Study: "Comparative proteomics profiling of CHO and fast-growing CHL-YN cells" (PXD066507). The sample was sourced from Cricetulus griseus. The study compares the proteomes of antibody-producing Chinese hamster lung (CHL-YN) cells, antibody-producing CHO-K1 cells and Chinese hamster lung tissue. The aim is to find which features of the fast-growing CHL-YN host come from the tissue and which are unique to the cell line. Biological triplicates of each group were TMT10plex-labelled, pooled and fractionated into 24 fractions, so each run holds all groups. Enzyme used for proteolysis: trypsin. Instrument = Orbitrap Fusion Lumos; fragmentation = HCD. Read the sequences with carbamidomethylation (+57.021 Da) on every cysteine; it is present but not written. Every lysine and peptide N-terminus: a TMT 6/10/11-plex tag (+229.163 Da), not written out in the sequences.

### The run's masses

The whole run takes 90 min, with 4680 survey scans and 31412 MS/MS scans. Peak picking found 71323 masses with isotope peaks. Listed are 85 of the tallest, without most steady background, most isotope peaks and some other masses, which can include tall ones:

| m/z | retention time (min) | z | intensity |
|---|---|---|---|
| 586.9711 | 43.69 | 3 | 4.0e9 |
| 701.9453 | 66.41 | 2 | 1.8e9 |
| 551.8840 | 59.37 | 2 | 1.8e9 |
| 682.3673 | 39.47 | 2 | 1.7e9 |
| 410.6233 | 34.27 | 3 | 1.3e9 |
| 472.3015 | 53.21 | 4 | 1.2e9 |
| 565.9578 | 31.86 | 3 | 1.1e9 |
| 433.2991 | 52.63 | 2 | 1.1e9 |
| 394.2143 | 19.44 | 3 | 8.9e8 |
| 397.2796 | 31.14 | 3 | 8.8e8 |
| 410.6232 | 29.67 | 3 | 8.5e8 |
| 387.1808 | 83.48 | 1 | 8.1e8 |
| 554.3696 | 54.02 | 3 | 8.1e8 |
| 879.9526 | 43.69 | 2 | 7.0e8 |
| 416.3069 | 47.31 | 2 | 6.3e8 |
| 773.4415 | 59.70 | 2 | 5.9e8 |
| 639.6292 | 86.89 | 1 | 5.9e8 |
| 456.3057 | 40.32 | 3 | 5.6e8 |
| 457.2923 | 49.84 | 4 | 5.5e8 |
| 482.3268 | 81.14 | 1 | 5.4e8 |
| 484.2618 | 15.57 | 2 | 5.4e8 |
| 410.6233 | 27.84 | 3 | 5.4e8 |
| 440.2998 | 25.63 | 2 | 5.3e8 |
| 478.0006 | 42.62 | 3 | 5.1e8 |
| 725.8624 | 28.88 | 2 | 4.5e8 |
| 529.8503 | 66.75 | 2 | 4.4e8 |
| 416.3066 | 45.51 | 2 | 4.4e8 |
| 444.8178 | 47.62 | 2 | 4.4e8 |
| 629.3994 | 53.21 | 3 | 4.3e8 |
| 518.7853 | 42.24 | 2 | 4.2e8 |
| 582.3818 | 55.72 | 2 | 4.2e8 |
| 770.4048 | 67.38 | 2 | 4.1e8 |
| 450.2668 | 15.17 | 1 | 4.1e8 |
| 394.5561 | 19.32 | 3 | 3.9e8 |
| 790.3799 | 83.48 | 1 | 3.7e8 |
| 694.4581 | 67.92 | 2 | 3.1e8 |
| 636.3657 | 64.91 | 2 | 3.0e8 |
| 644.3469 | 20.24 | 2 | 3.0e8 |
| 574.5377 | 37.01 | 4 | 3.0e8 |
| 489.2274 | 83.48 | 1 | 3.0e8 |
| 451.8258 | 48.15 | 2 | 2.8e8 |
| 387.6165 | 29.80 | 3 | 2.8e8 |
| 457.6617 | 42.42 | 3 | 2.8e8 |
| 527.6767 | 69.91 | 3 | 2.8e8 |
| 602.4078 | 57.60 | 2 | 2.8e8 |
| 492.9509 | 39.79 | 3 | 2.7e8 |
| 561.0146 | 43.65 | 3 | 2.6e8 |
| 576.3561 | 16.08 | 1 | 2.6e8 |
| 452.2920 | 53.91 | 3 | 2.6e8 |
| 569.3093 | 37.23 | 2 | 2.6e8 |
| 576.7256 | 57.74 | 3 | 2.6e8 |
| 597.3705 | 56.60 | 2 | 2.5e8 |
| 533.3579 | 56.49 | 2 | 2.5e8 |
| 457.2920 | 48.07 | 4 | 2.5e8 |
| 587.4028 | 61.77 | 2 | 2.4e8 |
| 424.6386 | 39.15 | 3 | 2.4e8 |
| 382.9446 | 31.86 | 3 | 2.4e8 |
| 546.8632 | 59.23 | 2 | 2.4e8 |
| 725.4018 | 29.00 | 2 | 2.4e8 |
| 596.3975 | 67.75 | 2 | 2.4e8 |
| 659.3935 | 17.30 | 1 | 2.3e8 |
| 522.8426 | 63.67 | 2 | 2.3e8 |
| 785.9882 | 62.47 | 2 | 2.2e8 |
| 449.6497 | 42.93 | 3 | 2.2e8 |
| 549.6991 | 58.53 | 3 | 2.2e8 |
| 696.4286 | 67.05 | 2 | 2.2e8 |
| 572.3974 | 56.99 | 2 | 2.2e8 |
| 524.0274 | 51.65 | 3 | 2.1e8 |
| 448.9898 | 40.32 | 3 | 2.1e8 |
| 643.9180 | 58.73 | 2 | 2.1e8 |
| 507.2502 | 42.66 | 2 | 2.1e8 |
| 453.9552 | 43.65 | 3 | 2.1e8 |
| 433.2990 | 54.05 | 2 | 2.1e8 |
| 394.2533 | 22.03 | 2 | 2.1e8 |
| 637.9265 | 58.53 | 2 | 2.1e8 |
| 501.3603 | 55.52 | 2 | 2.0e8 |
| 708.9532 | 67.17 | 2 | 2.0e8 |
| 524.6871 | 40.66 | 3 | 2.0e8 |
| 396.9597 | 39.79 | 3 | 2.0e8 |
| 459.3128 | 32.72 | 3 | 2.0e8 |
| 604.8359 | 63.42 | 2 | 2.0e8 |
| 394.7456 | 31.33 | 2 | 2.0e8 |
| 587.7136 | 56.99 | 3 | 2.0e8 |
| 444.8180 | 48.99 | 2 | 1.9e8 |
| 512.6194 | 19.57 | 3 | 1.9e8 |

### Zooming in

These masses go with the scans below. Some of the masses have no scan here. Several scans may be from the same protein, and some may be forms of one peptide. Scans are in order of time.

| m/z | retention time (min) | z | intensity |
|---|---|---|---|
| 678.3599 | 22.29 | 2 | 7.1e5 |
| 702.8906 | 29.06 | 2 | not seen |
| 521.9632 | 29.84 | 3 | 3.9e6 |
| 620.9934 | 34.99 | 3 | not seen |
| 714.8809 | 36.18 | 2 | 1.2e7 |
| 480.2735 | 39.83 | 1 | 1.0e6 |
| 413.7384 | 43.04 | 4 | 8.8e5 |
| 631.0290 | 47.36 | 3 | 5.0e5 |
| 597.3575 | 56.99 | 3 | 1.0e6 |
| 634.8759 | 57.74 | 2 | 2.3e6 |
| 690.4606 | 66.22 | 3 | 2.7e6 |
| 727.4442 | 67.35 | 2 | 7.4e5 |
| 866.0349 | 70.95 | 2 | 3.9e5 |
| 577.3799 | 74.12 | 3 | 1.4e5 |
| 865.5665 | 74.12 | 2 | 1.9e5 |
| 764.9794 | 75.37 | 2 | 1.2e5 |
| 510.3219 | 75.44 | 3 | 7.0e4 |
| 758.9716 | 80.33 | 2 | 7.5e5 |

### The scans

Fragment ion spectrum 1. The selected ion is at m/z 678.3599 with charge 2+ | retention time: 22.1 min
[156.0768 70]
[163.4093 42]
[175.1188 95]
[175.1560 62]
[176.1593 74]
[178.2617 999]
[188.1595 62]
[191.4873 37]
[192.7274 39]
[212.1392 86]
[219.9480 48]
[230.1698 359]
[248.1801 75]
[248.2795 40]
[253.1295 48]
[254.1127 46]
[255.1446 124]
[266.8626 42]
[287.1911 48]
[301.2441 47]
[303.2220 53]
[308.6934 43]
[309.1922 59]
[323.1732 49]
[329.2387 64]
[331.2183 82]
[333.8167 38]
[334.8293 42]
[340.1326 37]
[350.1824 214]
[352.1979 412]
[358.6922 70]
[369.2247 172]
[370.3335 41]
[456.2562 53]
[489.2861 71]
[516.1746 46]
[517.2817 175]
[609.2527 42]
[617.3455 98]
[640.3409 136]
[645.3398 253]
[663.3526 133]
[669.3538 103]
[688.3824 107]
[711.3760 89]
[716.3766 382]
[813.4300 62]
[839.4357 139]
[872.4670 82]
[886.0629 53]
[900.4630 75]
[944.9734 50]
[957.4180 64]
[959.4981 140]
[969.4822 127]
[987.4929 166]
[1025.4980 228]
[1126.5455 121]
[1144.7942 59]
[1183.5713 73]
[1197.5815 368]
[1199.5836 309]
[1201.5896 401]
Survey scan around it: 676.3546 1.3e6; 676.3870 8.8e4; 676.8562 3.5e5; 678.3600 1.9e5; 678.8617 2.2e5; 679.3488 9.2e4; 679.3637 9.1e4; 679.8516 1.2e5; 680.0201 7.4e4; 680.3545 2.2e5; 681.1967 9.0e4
Peaks accounted for: 175.1188 (y1+) | 230.1698 (tag ion) | 255.1446 (y2-NH3+) | 303.2220 (a1+) | 331.2183 (b1+) | 352.1979 (y3-NH3+) | 369.2247 (y3+) | 456.2562 (y4+) | 489.2861 (a3+) | 517.2817 (b3+) | 617.3455 (a4+) | 640.3409 (y6+) | 645.3398 (b4+) | 669.3538 (prec-H2O++) | 688.3824 (a5+) | 711.3760 (y7+) | 716.3766 (b5+) | 813.4300 (b6+) | 839.4357 (y8+) | 872.4670 (a7+) | 900.4630 (b7+) | 959.4981 (a8+) | 969.4822 (b8-H2O+) | 987.4929 (b8+) | 1025.4980 (y10+)
Peptide matches:
1) TGEQAPSSPPR | very high
Protein: Receptor-type tyrosine-protein phosphatase F (Ptprf, A0A8C2LYZ8)

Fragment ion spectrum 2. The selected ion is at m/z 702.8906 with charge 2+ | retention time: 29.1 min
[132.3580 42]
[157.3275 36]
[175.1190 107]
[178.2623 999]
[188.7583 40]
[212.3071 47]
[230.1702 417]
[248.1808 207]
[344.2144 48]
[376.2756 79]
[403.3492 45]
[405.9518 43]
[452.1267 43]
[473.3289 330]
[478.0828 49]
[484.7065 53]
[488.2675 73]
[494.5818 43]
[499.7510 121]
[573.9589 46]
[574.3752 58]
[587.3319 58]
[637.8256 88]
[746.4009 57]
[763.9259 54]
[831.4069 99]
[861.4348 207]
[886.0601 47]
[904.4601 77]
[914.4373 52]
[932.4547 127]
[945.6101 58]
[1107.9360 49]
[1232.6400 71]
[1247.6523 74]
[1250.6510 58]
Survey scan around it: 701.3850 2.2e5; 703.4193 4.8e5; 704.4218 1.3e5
Peaks accounted for: 230.1702 (tag ion) | 344.2144 (b1+) | 376.2756 (y1+) | 473.3289 (y2+) | 488.2675 (b3+) | 574.3752 (y3+) | 587.3319 (b4+) | 831.4069 (b6+) | 904.4601 (a7+) | 914.4373 (b7-H2O+) | 932.4547 (b7+)
Peptide matches:
1) NGSVDETPK | very high
Protein: Serine/threonine-protein kinase SMG1 (Smg1, A0A9J7FUL0)

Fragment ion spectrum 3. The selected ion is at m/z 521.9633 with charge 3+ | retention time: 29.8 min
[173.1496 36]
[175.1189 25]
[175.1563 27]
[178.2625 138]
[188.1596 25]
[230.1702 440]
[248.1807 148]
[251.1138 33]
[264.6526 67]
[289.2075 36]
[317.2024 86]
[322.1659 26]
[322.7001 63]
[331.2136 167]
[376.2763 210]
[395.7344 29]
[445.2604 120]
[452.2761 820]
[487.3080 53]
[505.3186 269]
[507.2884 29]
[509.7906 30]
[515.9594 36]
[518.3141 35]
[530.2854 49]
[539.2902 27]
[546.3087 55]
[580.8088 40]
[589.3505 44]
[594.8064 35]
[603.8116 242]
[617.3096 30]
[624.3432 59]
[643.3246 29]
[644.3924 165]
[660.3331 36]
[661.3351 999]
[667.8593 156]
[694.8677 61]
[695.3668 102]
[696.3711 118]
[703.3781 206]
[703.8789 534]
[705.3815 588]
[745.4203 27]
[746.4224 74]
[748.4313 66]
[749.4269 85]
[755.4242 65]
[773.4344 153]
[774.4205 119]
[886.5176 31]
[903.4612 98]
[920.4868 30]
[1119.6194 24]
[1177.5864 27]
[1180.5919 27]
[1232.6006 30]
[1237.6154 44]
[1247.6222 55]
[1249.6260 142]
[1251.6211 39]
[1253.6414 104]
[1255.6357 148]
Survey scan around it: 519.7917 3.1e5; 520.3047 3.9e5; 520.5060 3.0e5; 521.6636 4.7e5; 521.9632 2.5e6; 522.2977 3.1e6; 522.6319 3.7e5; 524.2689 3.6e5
Peaks accounted for: 230.1702 (tag ion) | 289.2075 (a1+) | 317.2024 (b1+) | 322.7001 (y3-NH3++) | 331.2136 (y3++) | 376.2763 (y1+) | 395.7344 (y4++) | 445.2604 (b2+) | 452.2761 (y5++) | 487.3080 (y2-H2O+) | 505.3186 (y2+) | 509.7906 (y6++) | 515.9594 (prec-H2O+++) | 518.3141 (a3+) | 530.2854 (b7++) | 546.3087 (b3+) | 594.8064 (b8++) | 624.3432 (y8++) | 643.3246 (b4-H2O+) | 644.3924 (y3-NH3+) | 661.3351 (b4+) | 746.4224 (a5+) | 773.4344 (y4-NH3+) | 774.4205 (b5+) | 886.5176 (y5-NH3+) | 903.4612 (b6+) | 1119.6194 (y7+)
Peptide matches:
1) SQTDIEREK | very high
Protein: Oxysterol-binding protein (Osbpl3, A0A8C2MEM6)

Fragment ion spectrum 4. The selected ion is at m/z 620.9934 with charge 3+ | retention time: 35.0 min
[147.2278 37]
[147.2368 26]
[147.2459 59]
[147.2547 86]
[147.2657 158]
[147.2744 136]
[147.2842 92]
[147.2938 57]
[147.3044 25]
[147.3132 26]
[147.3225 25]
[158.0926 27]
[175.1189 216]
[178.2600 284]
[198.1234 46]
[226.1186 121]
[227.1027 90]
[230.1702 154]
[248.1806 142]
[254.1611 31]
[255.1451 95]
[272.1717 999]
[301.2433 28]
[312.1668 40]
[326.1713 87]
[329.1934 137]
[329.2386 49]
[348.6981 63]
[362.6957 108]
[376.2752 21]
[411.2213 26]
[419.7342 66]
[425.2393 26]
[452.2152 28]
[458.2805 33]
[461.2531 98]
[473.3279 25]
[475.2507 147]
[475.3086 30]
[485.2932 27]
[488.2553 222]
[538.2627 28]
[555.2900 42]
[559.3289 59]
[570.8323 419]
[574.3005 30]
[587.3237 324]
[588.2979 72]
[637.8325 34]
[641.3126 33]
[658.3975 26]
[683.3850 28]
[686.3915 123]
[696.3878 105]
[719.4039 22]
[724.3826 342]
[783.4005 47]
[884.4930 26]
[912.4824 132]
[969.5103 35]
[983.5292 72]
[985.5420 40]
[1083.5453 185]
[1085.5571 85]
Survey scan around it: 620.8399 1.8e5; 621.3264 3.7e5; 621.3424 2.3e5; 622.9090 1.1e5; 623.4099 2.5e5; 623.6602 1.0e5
Peaks accounted for: 158.0926 (y1-NH3+) | 175.1189 (y1+) | 198.1234 (int(PQ-CO)) | 226.1186 (int(PQ)) | 227.1027 (int(PE)) | 230.1702 (tag ion) | 254.1611 (y2-H2O+) | 255.1451 (y2-NH3+) | 272.1717 (y2+) | 326.1713 (int(PEV)) | 362.6957 (b4++) | 411.2213 (b5++) | 425.2393 (int(PEVV)) | 452.2152 (int(PQPE)) | 475.2507 (b6++) | 488.2553 (b2+) | 559.3289 (a3+) | 587.3237 (b3+) | 588.2979 (b8++) | 637.8325 (b9++) | 641.3126 (int(PEVVTD)) | 696.3878 (a4+) | 724.3826 (b4+) | 912.4824 (y8+)
Peptide matches:
1) EEVHPQPEVVTDPR | very high
Protein: Sodium/potassium-transporting ATPase subunit beta-1 (I79_016160, G3HYL9)

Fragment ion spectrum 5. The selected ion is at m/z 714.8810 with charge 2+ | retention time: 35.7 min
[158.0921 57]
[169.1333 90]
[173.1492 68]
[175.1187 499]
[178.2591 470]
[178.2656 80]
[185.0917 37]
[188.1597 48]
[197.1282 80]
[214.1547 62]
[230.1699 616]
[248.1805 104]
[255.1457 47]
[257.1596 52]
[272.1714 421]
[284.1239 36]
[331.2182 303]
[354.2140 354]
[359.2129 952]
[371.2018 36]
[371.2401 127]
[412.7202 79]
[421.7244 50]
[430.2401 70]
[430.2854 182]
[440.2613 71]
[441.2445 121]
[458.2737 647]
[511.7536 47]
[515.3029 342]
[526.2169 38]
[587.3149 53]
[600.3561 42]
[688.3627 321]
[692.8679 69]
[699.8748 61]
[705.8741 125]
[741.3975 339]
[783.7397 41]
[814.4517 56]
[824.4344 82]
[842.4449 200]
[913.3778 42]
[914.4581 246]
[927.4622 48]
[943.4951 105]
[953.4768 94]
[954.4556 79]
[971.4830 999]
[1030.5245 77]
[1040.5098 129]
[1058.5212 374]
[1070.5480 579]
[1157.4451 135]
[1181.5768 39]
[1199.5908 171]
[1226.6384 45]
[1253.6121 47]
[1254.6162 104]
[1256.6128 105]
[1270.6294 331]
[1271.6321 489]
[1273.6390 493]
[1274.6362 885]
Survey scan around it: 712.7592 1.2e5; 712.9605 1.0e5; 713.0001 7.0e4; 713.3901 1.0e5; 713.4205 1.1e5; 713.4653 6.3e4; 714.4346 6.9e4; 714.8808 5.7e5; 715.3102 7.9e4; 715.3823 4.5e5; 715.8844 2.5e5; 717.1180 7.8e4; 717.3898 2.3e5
Peaks accounted for: 158.0921 (y1-NH3+) | 169.1333 (int(PV-CO)) | 175.1187 (y1+) | 185.0917 (int(SP)) | 197.1282 (int(PV)) | 230.1699 (tag ion) | 257.1596 (y2-NH3+) | 284.1239 (int(GPE)) | 331.2182 (a1+) | 354.2140 (y3-NH3+) | 359.2129 (b1+) | 371.2401 (y3+) | 430.2854 (a2+) | 440.2613 (y4-H2O+) | 441.2445 (y4-NH3+) | 515.3029 (b3+) | 587.3149 (y5+) | 688.3627 (y6+) | 705.8741 (prec-H2O++) | 741.3975 (b5+) | 814.4517 (a6+) | 824.4344 (b6-H2O+) | 842.4449 (b6+) | 914.4581 (y8+) | 943.4951 (a7+) | 953.4768 (b7-H2O+) | 954.4556 (y9-NH3+) | 971.4830 (b7+) | 1030.5245 (a8+) | 1040.5098 (b8-H2O+) | 1058.5212 (b8+) | 1070.5480 (y10+)
Peptide matches:
1) EVGPETESPVR | very high
Protein: peptidylprolyl isomerase (Fkbp11, A0A9J7FAH4)

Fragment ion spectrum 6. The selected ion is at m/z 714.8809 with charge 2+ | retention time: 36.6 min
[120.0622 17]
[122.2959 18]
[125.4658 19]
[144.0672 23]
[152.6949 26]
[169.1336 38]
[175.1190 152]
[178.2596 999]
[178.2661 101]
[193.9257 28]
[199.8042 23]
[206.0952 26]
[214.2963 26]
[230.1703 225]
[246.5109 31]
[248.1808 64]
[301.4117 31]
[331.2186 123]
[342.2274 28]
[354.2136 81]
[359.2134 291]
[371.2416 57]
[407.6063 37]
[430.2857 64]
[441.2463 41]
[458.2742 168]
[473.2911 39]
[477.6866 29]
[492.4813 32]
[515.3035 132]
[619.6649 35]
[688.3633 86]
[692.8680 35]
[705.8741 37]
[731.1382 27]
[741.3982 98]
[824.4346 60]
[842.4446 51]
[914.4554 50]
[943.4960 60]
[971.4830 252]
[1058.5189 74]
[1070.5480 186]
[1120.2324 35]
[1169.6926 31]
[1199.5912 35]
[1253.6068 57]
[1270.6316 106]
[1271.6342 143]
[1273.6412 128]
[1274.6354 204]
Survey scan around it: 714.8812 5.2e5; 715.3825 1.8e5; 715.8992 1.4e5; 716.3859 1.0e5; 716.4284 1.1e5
The same precursor as scan 5. The peaks in common include that scan's b6+, b7+, b8+, y1+, y3+, y6+, y8+ and y10+.
Peaks accounted for: 175.1190 (y1+) | 230.1703 (tag ion) | 331.2186 (a1+) | 354.2136 (y3-NH3+) | 359.2134 (b1+) | 371.2416 (y3+) | 430.2857 (a2+) | 441.2463 (y4-NH3+) | 515.3035 (b3+) | 688.3633 (y6+) | 705.8741 (prec-H2O++) | 741.3982 (b5+) | 824.4346 (b6-H2O+) | 842.4446 (b6+) | 914.4554 (y8+) | 943.4960 (a7+) | 971.4830 (b7+) | 1058.5189 (b8+) | 1070.5480 (y10+)
Peptide matches:
1) EVGPETESPVR | very high
Protein: peptidylprolyl isomerase (Fkbp11, A0A9J7FAH4)

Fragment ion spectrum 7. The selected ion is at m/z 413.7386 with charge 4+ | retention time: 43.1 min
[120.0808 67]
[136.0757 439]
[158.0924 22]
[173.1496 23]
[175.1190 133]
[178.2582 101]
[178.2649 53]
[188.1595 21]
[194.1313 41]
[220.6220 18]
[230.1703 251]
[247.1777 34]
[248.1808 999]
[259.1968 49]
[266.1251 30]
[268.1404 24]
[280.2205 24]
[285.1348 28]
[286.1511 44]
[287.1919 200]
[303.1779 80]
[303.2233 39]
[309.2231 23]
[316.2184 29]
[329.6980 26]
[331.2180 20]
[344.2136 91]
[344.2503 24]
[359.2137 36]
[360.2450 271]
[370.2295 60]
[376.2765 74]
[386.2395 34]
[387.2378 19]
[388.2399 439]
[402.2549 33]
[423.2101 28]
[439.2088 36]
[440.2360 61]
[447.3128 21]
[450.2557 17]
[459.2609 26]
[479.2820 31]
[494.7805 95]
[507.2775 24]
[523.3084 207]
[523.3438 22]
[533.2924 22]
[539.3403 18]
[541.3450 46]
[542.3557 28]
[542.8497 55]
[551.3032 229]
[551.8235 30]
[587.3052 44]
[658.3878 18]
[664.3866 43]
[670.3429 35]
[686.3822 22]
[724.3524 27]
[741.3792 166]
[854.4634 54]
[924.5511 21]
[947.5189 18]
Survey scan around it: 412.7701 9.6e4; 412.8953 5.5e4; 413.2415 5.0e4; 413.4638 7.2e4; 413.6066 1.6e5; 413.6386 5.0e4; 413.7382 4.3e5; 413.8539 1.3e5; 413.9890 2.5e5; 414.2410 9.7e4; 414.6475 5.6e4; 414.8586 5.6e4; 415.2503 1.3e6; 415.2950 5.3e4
Peaks accounted for: -
Peptide matches: not identified

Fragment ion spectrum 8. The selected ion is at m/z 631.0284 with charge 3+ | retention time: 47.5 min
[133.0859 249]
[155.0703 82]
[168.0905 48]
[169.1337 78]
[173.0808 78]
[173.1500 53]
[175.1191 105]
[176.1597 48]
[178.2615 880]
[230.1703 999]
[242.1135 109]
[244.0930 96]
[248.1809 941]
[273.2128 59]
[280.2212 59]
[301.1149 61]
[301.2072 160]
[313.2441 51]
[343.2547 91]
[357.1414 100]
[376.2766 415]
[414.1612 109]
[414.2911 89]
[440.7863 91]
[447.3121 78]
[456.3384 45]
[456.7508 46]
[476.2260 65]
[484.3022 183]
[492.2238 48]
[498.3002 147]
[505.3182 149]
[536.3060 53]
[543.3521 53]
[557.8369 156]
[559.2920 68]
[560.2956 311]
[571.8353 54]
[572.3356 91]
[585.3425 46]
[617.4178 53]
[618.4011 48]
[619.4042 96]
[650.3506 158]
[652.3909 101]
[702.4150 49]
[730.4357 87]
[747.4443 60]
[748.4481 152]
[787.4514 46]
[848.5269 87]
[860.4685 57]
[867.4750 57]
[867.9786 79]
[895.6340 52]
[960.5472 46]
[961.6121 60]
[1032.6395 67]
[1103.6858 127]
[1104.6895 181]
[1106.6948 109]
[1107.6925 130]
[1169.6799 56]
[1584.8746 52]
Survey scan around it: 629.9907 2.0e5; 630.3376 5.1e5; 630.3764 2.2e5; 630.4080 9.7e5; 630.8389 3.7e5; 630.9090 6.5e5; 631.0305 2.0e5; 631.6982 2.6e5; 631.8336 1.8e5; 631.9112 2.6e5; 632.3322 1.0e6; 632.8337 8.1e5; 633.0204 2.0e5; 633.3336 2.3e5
Peaks accounted for: -
Peptide matches: unknown

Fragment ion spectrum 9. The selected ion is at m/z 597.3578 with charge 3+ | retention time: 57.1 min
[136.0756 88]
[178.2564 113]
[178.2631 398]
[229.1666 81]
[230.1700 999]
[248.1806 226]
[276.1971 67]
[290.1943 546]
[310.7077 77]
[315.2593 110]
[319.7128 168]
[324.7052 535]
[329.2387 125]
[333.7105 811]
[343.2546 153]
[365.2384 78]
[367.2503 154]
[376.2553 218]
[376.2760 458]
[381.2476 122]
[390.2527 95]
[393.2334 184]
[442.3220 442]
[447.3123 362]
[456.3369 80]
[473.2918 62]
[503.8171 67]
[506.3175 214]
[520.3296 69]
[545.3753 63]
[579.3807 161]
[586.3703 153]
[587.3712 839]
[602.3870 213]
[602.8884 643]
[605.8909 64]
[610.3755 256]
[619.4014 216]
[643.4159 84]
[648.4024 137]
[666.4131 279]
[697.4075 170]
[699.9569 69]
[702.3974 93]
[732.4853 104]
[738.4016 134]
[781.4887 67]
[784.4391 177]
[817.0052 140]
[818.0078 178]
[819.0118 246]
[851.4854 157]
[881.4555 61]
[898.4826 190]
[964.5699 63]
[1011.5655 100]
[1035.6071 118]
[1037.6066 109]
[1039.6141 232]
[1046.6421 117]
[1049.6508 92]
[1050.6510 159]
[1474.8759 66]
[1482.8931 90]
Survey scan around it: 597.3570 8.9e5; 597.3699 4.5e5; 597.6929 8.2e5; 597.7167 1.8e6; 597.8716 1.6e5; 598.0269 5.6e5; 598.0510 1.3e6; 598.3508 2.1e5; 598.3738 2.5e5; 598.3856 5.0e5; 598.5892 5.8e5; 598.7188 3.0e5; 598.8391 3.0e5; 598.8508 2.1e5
Peaks accounted for: 136.0756 (Imm-Y) | 230.1700 (tag ion) | 290.1943 (b3++) | 324.7052 (b4-H2O++) | 329.2387 (b1+) | 333.7105 (b4++) | 376.2760 (y1+) | 381.2476 (b5-H2O++) | 390.2527 (b5++) | 442.3220 (b2+) | 447.3123 (y2+) | 503.8171 (b7++) | 579.3807 (b3+) | 610.3755 (y3+) | 648.4024 (b4-H2O+) | 666.4131 (b4+) | 697.4075 (y4+) | 784.4391 (y5+) | 881.4555 (y6-NH3+) | 898.4826 (y6+) | 1011.5655 (y7+)
Peptide matches:
1) VIHSILNSSYAK | very high
Protein: Tubulin gamma chain (Tubg1, G3HLY0)
Another precursor seems to contribute: YLILKDPNK/3 at m/z 597.72, with 506.3175 (b2+) | 587.3712 (y3+) | 619.4014 (b3+) | 702.3974 (y4+) | 732.4853 (b4+)

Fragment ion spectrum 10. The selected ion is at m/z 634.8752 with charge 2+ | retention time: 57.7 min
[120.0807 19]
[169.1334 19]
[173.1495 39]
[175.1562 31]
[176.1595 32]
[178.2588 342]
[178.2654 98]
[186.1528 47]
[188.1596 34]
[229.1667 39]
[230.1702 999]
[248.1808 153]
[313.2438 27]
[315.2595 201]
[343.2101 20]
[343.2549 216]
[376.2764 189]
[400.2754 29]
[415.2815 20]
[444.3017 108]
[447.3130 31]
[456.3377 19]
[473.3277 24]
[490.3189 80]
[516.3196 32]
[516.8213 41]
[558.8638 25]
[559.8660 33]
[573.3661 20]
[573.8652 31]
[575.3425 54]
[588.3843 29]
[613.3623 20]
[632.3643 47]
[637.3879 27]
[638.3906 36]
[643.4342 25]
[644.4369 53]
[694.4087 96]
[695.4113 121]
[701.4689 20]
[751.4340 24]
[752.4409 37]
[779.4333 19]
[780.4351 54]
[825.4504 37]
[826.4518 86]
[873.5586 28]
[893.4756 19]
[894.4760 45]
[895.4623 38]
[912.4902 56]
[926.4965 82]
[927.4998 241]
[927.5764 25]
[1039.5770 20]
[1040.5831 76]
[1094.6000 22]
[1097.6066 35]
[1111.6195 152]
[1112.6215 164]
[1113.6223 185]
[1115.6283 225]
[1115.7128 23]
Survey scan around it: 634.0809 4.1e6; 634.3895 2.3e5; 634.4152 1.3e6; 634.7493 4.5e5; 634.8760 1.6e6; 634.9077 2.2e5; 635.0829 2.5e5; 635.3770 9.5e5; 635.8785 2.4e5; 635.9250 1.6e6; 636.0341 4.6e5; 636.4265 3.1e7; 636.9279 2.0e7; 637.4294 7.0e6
Peaks accounted for: 120.0807 (Imm-F) | 230.1702 (tag ion) | 315.2595 (a1+) | 343.2549 (b1+) | 376.2764 (y1+) | 444.3017 (b2+) | 490.3189 (y2+) | 575.3425 (b3+) | 632.3643 (b4+) | 637.3879 (y3+) | 694.4087 (y4+) | 751.4340 (a5+) | 779.4333 (b5+) | 825.4504 (y5+) | 893.4756 (b6+) | 926.4965 (y6+)
Peptide matches:
1) ITMGFNK | very high
Protein: Very-long-chain 3-oxoacyl-CoA reductase (Hsd17b12, G3HWX8)

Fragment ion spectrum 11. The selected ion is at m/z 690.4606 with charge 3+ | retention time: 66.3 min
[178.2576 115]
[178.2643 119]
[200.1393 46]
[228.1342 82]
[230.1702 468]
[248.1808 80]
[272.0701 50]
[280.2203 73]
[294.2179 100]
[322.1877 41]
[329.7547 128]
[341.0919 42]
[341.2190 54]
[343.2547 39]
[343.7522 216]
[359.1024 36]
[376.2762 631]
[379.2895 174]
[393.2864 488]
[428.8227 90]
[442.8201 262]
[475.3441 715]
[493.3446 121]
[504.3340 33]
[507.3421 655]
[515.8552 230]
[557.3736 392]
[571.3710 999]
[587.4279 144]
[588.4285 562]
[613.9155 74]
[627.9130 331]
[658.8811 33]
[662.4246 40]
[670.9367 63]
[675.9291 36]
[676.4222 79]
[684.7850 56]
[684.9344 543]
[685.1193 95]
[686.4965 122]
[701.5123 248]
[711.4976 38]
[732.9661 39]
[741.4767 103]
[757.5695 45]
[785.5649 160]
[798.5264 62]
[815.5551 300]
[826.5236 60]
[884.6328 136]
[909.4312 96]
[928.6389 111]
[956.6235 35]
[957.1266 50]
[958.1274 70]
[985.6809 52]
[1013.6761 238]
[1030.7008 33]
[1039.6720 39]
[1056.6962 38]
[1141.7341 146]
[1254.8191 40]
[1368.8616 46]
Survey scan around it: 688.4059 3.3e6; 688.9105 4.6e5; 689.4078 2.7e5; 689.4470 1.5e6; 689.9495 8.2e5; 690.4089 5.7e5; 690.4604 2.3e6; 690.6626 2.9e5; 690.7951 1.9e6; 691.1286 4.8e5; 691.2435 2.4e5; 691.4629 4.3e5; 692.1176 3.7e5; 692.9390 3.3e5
Peaks accounted for: 200.1393 (int(LN-CO)) | 228.1342 (int(LN)) | 230.1702 (tag ion) | 294.2179 (b1++) | 341.2190 (int(LNL)) | 343.7522 (b2++) | 376.2762 (y1+) | 393.2864 (b3++) | 442.8201 (b4++) | 475.3441 (y2+) | 507.3421 (b5++) | 571.3710 (b6++) | 587.4279 (b1+) | 588.4285 (y3+) | 627.9130 (b7++) | 675.9291 (b8-H2O++) | 676.4222 (b8-NH3++) | 684.7850 (prec-NH3+++) | 684.9344 (b8++) | 685.1193 (prec-NH3+++ M+1) | 686.4965 (b2+) | 701.5123 (y4+) | 732.9661 (b9-NH3++) | 741.4767 (b9++) | 757.5695 (a3+) | 785.5649 (b3+) | 798.5264 (y5-NH3+) | 815.5551 (y5+) | 884.6328 (b4+) | 928.6389 (y6+) | 985.6809 (a5+) | 1013.6761 (b5+) | 1039.6720 (y7-NH3+) | 1056.6962 (y7+) | 1141.7341 (b6+) | 1254.8191 (b7+) | 1368.8616 (b8+)
Peptide matches:
1) KVVVEQLNLLVK | very high
Protein: Mannose-6-phosphate isomerase (Mpi, G3I837)

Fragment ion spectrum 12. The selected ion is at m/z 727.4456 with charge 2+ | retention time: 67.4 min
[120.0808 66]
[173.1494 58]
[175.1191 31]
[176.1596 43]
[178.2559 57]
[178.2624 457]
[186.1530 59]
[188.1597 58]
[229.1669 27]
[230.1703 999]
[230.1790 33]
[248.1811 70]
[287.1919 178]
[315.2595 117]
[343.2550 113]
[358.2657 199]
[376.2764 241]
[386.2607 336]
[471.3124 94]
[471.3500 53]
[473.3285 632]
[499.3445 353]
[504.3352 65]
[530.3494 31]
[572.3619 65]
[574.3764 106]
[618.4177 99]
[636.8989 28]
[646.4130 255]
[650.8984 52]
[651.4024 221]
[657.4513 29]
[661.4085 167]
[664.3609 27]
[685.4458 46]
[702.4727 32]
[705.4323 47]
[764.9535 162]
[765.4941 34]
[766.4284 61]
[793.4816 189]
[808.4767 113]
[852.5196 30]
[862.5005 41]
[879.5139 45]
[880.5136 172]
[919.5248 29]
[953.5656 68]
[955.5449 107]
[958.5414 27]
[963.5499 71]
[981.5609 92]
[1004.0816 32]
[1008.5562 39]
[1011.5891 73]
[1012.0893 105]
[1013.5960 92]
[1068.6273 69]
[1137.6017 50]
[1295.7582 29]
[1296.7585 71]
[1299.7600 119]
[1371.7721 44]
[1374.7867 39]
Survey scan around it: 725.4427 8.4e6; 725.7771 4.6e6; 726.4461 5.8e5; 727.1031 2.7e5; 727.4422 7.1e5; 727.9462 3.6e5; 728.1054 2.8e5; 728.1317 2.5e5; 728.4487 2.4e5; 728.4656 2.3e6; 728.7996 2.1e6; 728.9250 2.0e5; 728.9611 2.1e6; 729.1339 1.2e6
Peaks accounted for: 120.0808 (Imm-F) | 230.1703 (tag ion) | 287.1919 (b1+) | 358.2657 (a2+) | 376.2764 (y1+) | 386.2607 (b2+) | 471.3500 (a3+) | 473.3285 (y2+) | 499.3445 (b3+) | 574.3764 (y3+) | 618.4177 (a4+) | 646.4130 (b4+) | 661.4085 (y4+) | 793.4816 (b5+) | 808.4767 (y5+) | 852.5196 (a6+) | 862.5005 (b6-H2O+) | 880.5136 (b6+) | 953.5656 (a7+) | 955.5449 (y6+) | 963.5499 (b7-H2O+) | 981.5609 (b7+) | 1068.6273 (y7+)
Peptide matches:
1) GVLFFSTPK | very high
Protein: Anaphase-promoting complex subunit 2 (Anapc2, A0A9J7G9Y7)

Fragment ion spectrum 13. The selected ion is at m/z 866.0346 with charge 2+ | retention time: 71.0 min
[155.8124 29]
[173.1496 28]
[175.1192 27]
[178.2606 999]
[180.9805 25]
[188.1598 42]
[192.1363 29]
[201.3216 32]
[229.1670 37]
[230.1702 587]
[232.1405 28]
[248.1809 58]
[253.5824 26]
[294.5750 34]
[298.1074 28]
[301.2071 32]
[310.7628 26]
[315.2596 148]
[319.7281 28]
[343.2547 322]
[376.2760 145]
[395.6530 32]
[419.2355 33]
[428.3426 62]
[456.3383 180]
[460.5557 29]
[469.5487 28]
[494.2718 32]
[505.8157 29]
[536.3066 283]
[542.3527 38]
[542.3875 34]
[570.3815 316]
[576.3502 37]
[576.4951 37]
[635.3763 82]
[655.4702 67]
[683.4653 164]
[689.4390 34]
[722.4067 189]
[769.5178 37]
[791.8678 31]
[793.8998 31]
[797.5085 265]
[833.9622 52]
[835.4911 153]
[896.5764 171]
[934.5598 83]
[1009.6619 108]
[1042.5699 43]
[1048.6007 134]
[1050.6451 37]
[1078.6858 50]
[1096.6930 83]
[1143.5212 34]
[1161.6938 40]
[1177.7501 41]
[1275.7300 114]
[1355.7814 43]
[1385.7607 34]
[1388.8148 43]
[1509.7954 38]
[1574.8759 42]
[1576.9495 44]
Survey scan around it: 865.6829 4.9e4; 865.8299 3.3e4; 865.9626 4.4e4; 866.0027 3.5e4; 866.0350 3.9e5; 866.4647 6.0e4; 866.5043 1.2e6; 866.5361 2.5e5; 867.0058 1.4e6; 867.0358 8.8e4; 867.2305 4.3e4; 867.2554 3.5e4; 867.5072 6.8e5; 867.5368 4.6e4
Peaks accounted for: 230.1702 (tag ion) | 315.2596 (a1+) | 343.2547 (b1+) | 376.2760 (y1+) | 428.3426 (a2+) | 456.3383 (b2+) | 536.3066 (y2+) | 542.3875 (a3+) | 570.3815 (b3+) | 635.3763 (y3+) | 655.4702 (a4+) | 683.4653 (b4+) | 722.4067 (y4+) | 769.5178 (a5+) | 797.5085 (b5+) | 835.4911 (y5+) | 896.5764 (b6+) | 934.5598 (y6+) | 1009.6619 (b7+) | 1048.6007 (y7+) | 1078.6858 (b8-H2O+) | 1096.6930 (b8+) | 1161.6938 (y8+) | 1177.7501 (b9-H2O+) | 1275.7300 (y9+) | 1355.7814 (b10+) | 1388.8148 (y10+)
Peptide matches:
1) LININVLSVCK | very high
Protein: Very-long-chain 3-oxoacyl-CoA reductase (Hsd17b12, G3HWX8)

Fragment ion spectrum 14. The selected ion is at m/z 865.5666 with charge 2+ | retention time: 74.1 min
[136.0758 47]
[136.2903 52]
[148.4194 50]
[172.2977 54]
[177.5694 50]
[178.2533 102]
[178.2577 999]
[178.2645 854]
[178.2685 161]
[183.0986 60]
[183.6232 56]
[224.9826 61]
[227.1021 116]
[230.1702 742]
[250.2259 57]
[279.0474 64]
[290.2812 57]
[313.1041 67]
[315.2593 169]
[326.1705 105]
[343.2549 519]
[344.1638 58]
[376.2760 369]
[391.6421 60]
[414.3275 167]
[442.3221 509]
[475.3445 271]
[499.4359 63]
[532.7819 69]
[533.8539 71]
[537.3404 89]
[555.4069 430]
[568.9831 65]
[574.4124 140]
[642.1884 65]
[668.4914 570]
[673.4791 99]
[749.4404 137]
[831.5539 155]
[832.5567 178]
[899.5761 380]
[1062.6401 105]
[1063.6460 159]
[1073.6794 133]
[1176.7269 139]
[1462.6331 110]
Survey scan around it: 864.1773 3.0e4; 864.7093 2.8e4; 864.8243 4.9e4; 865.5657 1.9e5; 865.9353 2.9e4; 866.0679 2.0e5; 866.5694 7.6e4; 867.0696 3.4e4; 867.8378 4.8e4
Peaks accounted for: 136.0758 (Imm-Y) | 227.1021 (int(PE)) | 230.1702 (tag ion) | 315.2593 (a1+) | 326.1705 (int(PEV)) | 343.2549 (b1+) | 376.2760 (y1+) | 414.3275 (a2+) | 442.3221 (b2+) | 475.3445 (y2+) | 555.4069 (b3+) | 574.4124 (y3+) | 668.4914 (b4+) | 673.4791 (y4+) | 831.5539 (b5+) | 899.5761 (y6+) | 1062.6401 (y7+)
Peptide matches:
1) LVILYPEVVVK | very high
Protein: Component of gems 4 (Glod4, G3HTG6)

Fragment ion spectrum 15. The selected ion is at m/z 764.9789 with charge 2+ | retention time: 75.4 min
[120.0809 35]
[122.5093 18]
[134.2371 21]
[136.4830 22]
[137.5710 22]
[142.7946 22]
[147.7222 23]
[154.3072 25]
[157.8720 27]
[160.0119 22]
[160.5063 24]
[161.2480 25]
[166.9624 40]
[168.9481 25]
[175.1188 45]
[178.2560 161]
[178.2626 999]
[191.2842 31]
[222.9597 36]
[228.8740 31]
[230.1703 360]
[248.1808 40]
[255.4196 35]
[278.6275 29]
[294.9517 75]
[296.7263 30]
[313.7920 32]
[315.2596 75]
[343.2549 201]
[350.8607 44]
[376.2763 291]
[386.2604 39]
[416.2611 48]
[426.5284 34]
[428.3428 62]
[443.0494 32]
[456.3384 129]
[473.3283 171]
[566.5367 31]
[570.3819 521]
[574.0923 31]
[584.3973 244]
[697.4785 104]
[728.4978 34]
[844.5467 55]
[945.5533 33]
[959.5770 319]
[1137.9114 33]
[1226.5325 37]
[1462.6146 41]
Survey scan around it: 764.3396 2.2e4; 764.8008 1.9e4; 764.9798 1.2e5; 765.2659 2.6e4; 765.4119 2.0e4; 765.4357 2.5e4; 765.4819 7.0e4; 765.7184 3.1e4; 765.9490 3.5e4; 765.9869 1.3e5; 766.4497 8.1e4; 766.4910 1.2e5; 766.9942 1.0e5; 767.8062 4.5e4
Peaks accounted for: 120.0809 (Imm-F) | 230.1703 (tag ion) | 315.2596 (a1+) | 343.2549 (b1+) | 376.2763 (y1+) | 428.3428 (a2+) | 456.3384 (b2+) | 473.3283 (y2+) | 570.3819 (y3+) | 584.3973 (b3+) | 697.4785 (b4+) | 844.5467 (b5+) | 945.5533 (y6+) | 959.5770 (b6+)
Peptide matches:
1) LLQLFDPPK | very high
Protein: SH2B adapter protein 3 (Sh2b3, A0A8C2QPF5)

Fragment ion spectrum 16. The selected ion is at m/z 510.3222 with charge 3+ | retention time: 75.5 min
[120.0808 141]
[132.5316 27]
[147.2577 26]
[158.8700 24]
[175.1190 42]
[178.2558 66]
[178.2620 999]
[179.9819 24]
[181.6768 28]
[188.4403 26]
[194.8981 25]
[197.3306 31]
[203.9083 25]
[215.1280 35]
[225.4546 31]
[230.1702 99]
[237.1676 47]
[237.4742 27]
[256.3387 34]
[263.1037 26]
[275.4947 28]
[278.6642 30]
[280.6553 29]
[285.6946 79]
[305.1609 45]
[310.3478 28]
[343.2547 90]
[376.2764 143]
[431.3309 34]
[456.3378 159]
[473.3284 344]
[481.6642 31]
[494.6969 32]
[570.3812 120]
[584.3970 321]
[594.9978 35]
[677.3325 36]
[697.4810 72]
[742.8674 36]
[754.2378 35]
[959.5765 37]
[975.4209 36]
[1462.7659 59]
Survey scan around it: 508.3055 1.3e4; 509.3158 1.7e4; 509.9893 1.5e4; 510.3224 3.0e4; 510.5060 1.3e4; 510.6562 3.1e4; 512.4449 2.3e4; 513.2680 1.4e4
The same neutral mass as scan 15, in a different charge state and at about the same time. The peaks in common include that scan's b1+, b2+, b3+, b4+, b6+, y1+, y2+ and y3+.
Peaks accounted for: 120.0808 (Imm-F) | 230.1702 (tag ion) | 237.1676 (y2++) | 263.1037 (int(FD)) | 285.6946 (y3++) | 343.2547 (b1+) | 376.2764 (y1+) | 456.3378 (b2+) | 473.3284 (y2+) | 570.3812 (y3+) | 584.3970 (b3+) | 697.4810 (b4+) | 959.5765 (b6+)
Peptide matches:
1) LLQLFDPPK | very high
Protein: SH2B adapter protein 3 (Sh2b3, A0A8C2QPF5)

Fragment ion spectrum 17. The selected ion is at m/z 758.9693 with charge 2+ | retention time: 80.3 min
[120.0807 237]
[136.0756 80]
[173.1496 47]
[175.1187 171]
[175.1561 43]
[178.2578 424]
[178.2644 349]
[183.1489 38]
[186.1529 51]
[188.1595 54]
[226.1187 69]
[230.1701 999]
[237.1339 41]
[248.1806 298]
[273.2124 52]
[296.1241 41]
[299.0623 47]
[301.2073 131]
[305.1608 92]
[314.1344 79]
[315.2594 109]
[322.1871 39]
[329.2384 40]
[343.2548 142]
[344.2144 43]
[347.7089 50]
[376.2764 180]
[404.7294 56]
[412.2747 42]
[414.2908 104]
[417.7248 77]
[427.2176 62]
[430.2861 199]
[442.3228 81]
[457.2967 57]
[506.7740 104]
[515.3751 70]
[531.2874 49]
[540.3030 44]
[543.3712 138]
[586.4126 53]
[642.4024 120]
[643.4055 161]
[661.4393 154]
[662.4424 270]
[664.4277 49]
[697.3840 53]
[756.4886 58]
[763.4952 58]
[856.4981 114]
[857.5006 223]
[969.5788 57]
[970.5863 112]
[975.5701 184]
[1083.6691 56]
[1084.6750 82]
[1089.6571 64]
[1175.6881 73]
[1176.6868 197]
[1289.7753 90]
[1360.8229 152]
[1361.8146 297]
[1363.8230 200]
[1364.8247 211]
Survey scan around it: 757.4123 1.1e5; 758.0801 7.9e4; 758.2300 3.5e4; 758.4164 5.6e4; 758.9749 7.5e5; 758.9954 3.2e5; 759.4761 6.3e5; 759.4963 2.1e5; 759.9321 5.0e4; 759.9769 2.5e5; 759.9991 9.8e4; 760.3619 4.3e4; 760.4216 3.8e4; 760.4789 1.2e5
Peaks accounted for: 120.0807 (Imm-F) | 175.1187 (y1+) | 230.1701 (tag ion) | 305.1608 (y2-NH3+) | 315.2594 (a1+) | 322.1871 (y2+) | 343.2548 (b1+) | 412.2747 (b2-H2O+) | 430.2861 (b2+) | 515.3751 (a3+) | 543.3712 (b3+) | 661.4393 (y5+) | 856.4981 (b6+) | 969.5788 (b7+)
Peptide matches:
1) LSLPTDLLIFR | very high
Protein: Mannose-6-phosphate isomerase (Mpi, G3I837)

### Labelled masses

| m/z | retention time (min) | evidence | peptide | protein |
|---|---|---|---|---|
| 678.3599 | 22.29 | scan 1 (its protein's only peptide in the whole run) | TGEQAPSSPPR | Ptprf (rests on one peptide) |
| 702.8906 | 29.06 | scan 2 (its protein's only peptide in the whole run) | NGSVDETPK | Smg1 (rests on one peptide) |
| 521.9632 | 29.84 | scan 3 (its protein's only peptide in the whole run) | SQTDIEREK | Osbpl3 (rests on one peptide) |
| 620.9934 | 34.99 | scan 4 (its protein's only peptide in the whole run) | EEVHPQPEVVTDPR | Sodium/potassium-transporting ATPase subunit beta-1 (G3HYL9) (rests on one peptide) |
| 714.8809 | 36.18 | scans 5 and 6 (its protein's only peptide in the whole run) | EVGPETESPVR | Fkbp11 (rests on one peptide) |
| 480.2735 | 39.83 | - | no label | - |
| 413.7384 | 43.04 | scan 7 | no label | - |
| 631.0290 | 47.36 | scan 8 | no label | - |
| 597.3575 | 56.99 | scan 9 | VIHSILNSSYAK | Tubg1 |
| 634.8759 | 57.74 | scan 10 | ITMGFNK | Hsd17b12 |
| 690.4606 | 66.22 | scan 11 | KVVVEQLNLLVK | Mpi |
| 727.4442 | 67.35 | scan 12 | GVLFFSTPK | Anapc2 |
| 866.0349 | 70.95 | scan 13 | LININVLSVCK | Hsd17b12 |
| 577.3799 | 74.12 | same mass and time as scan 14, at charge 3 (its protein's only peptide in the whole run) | LVILYPEVVVK | Glod4 (rests on one peptide) |
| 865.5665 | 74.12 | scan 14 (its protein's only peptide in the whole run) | LVILYPEVVVK | Glod4 (rests on one peptide) |
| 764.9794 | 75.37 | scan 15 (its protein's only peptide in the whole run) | LLQLFDPPK | Sh2b3 (rests on one peptide) |
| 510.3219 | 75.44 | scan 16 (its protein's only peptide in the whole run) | LLQLFDPPK | Sh2b3 (rests on one peptide) |
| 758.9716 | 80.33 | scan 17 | LSLPTDLLIFR | Mpi |

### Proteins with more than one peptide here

- Scans 10 and 13: 2 peptides of Very-long-chain 3-oxoacyl-CoA reductase (Hsd17b12, G3HWX8). These scans cover residues 157-167 and 293-299 of its 312 residues.
- Scans 11 and 17: 2 peptides of Mannose-6-phosphate isomerase (Mpi, G3I837). These scans cover residues 207-218 and 408-418 of its 423 residues.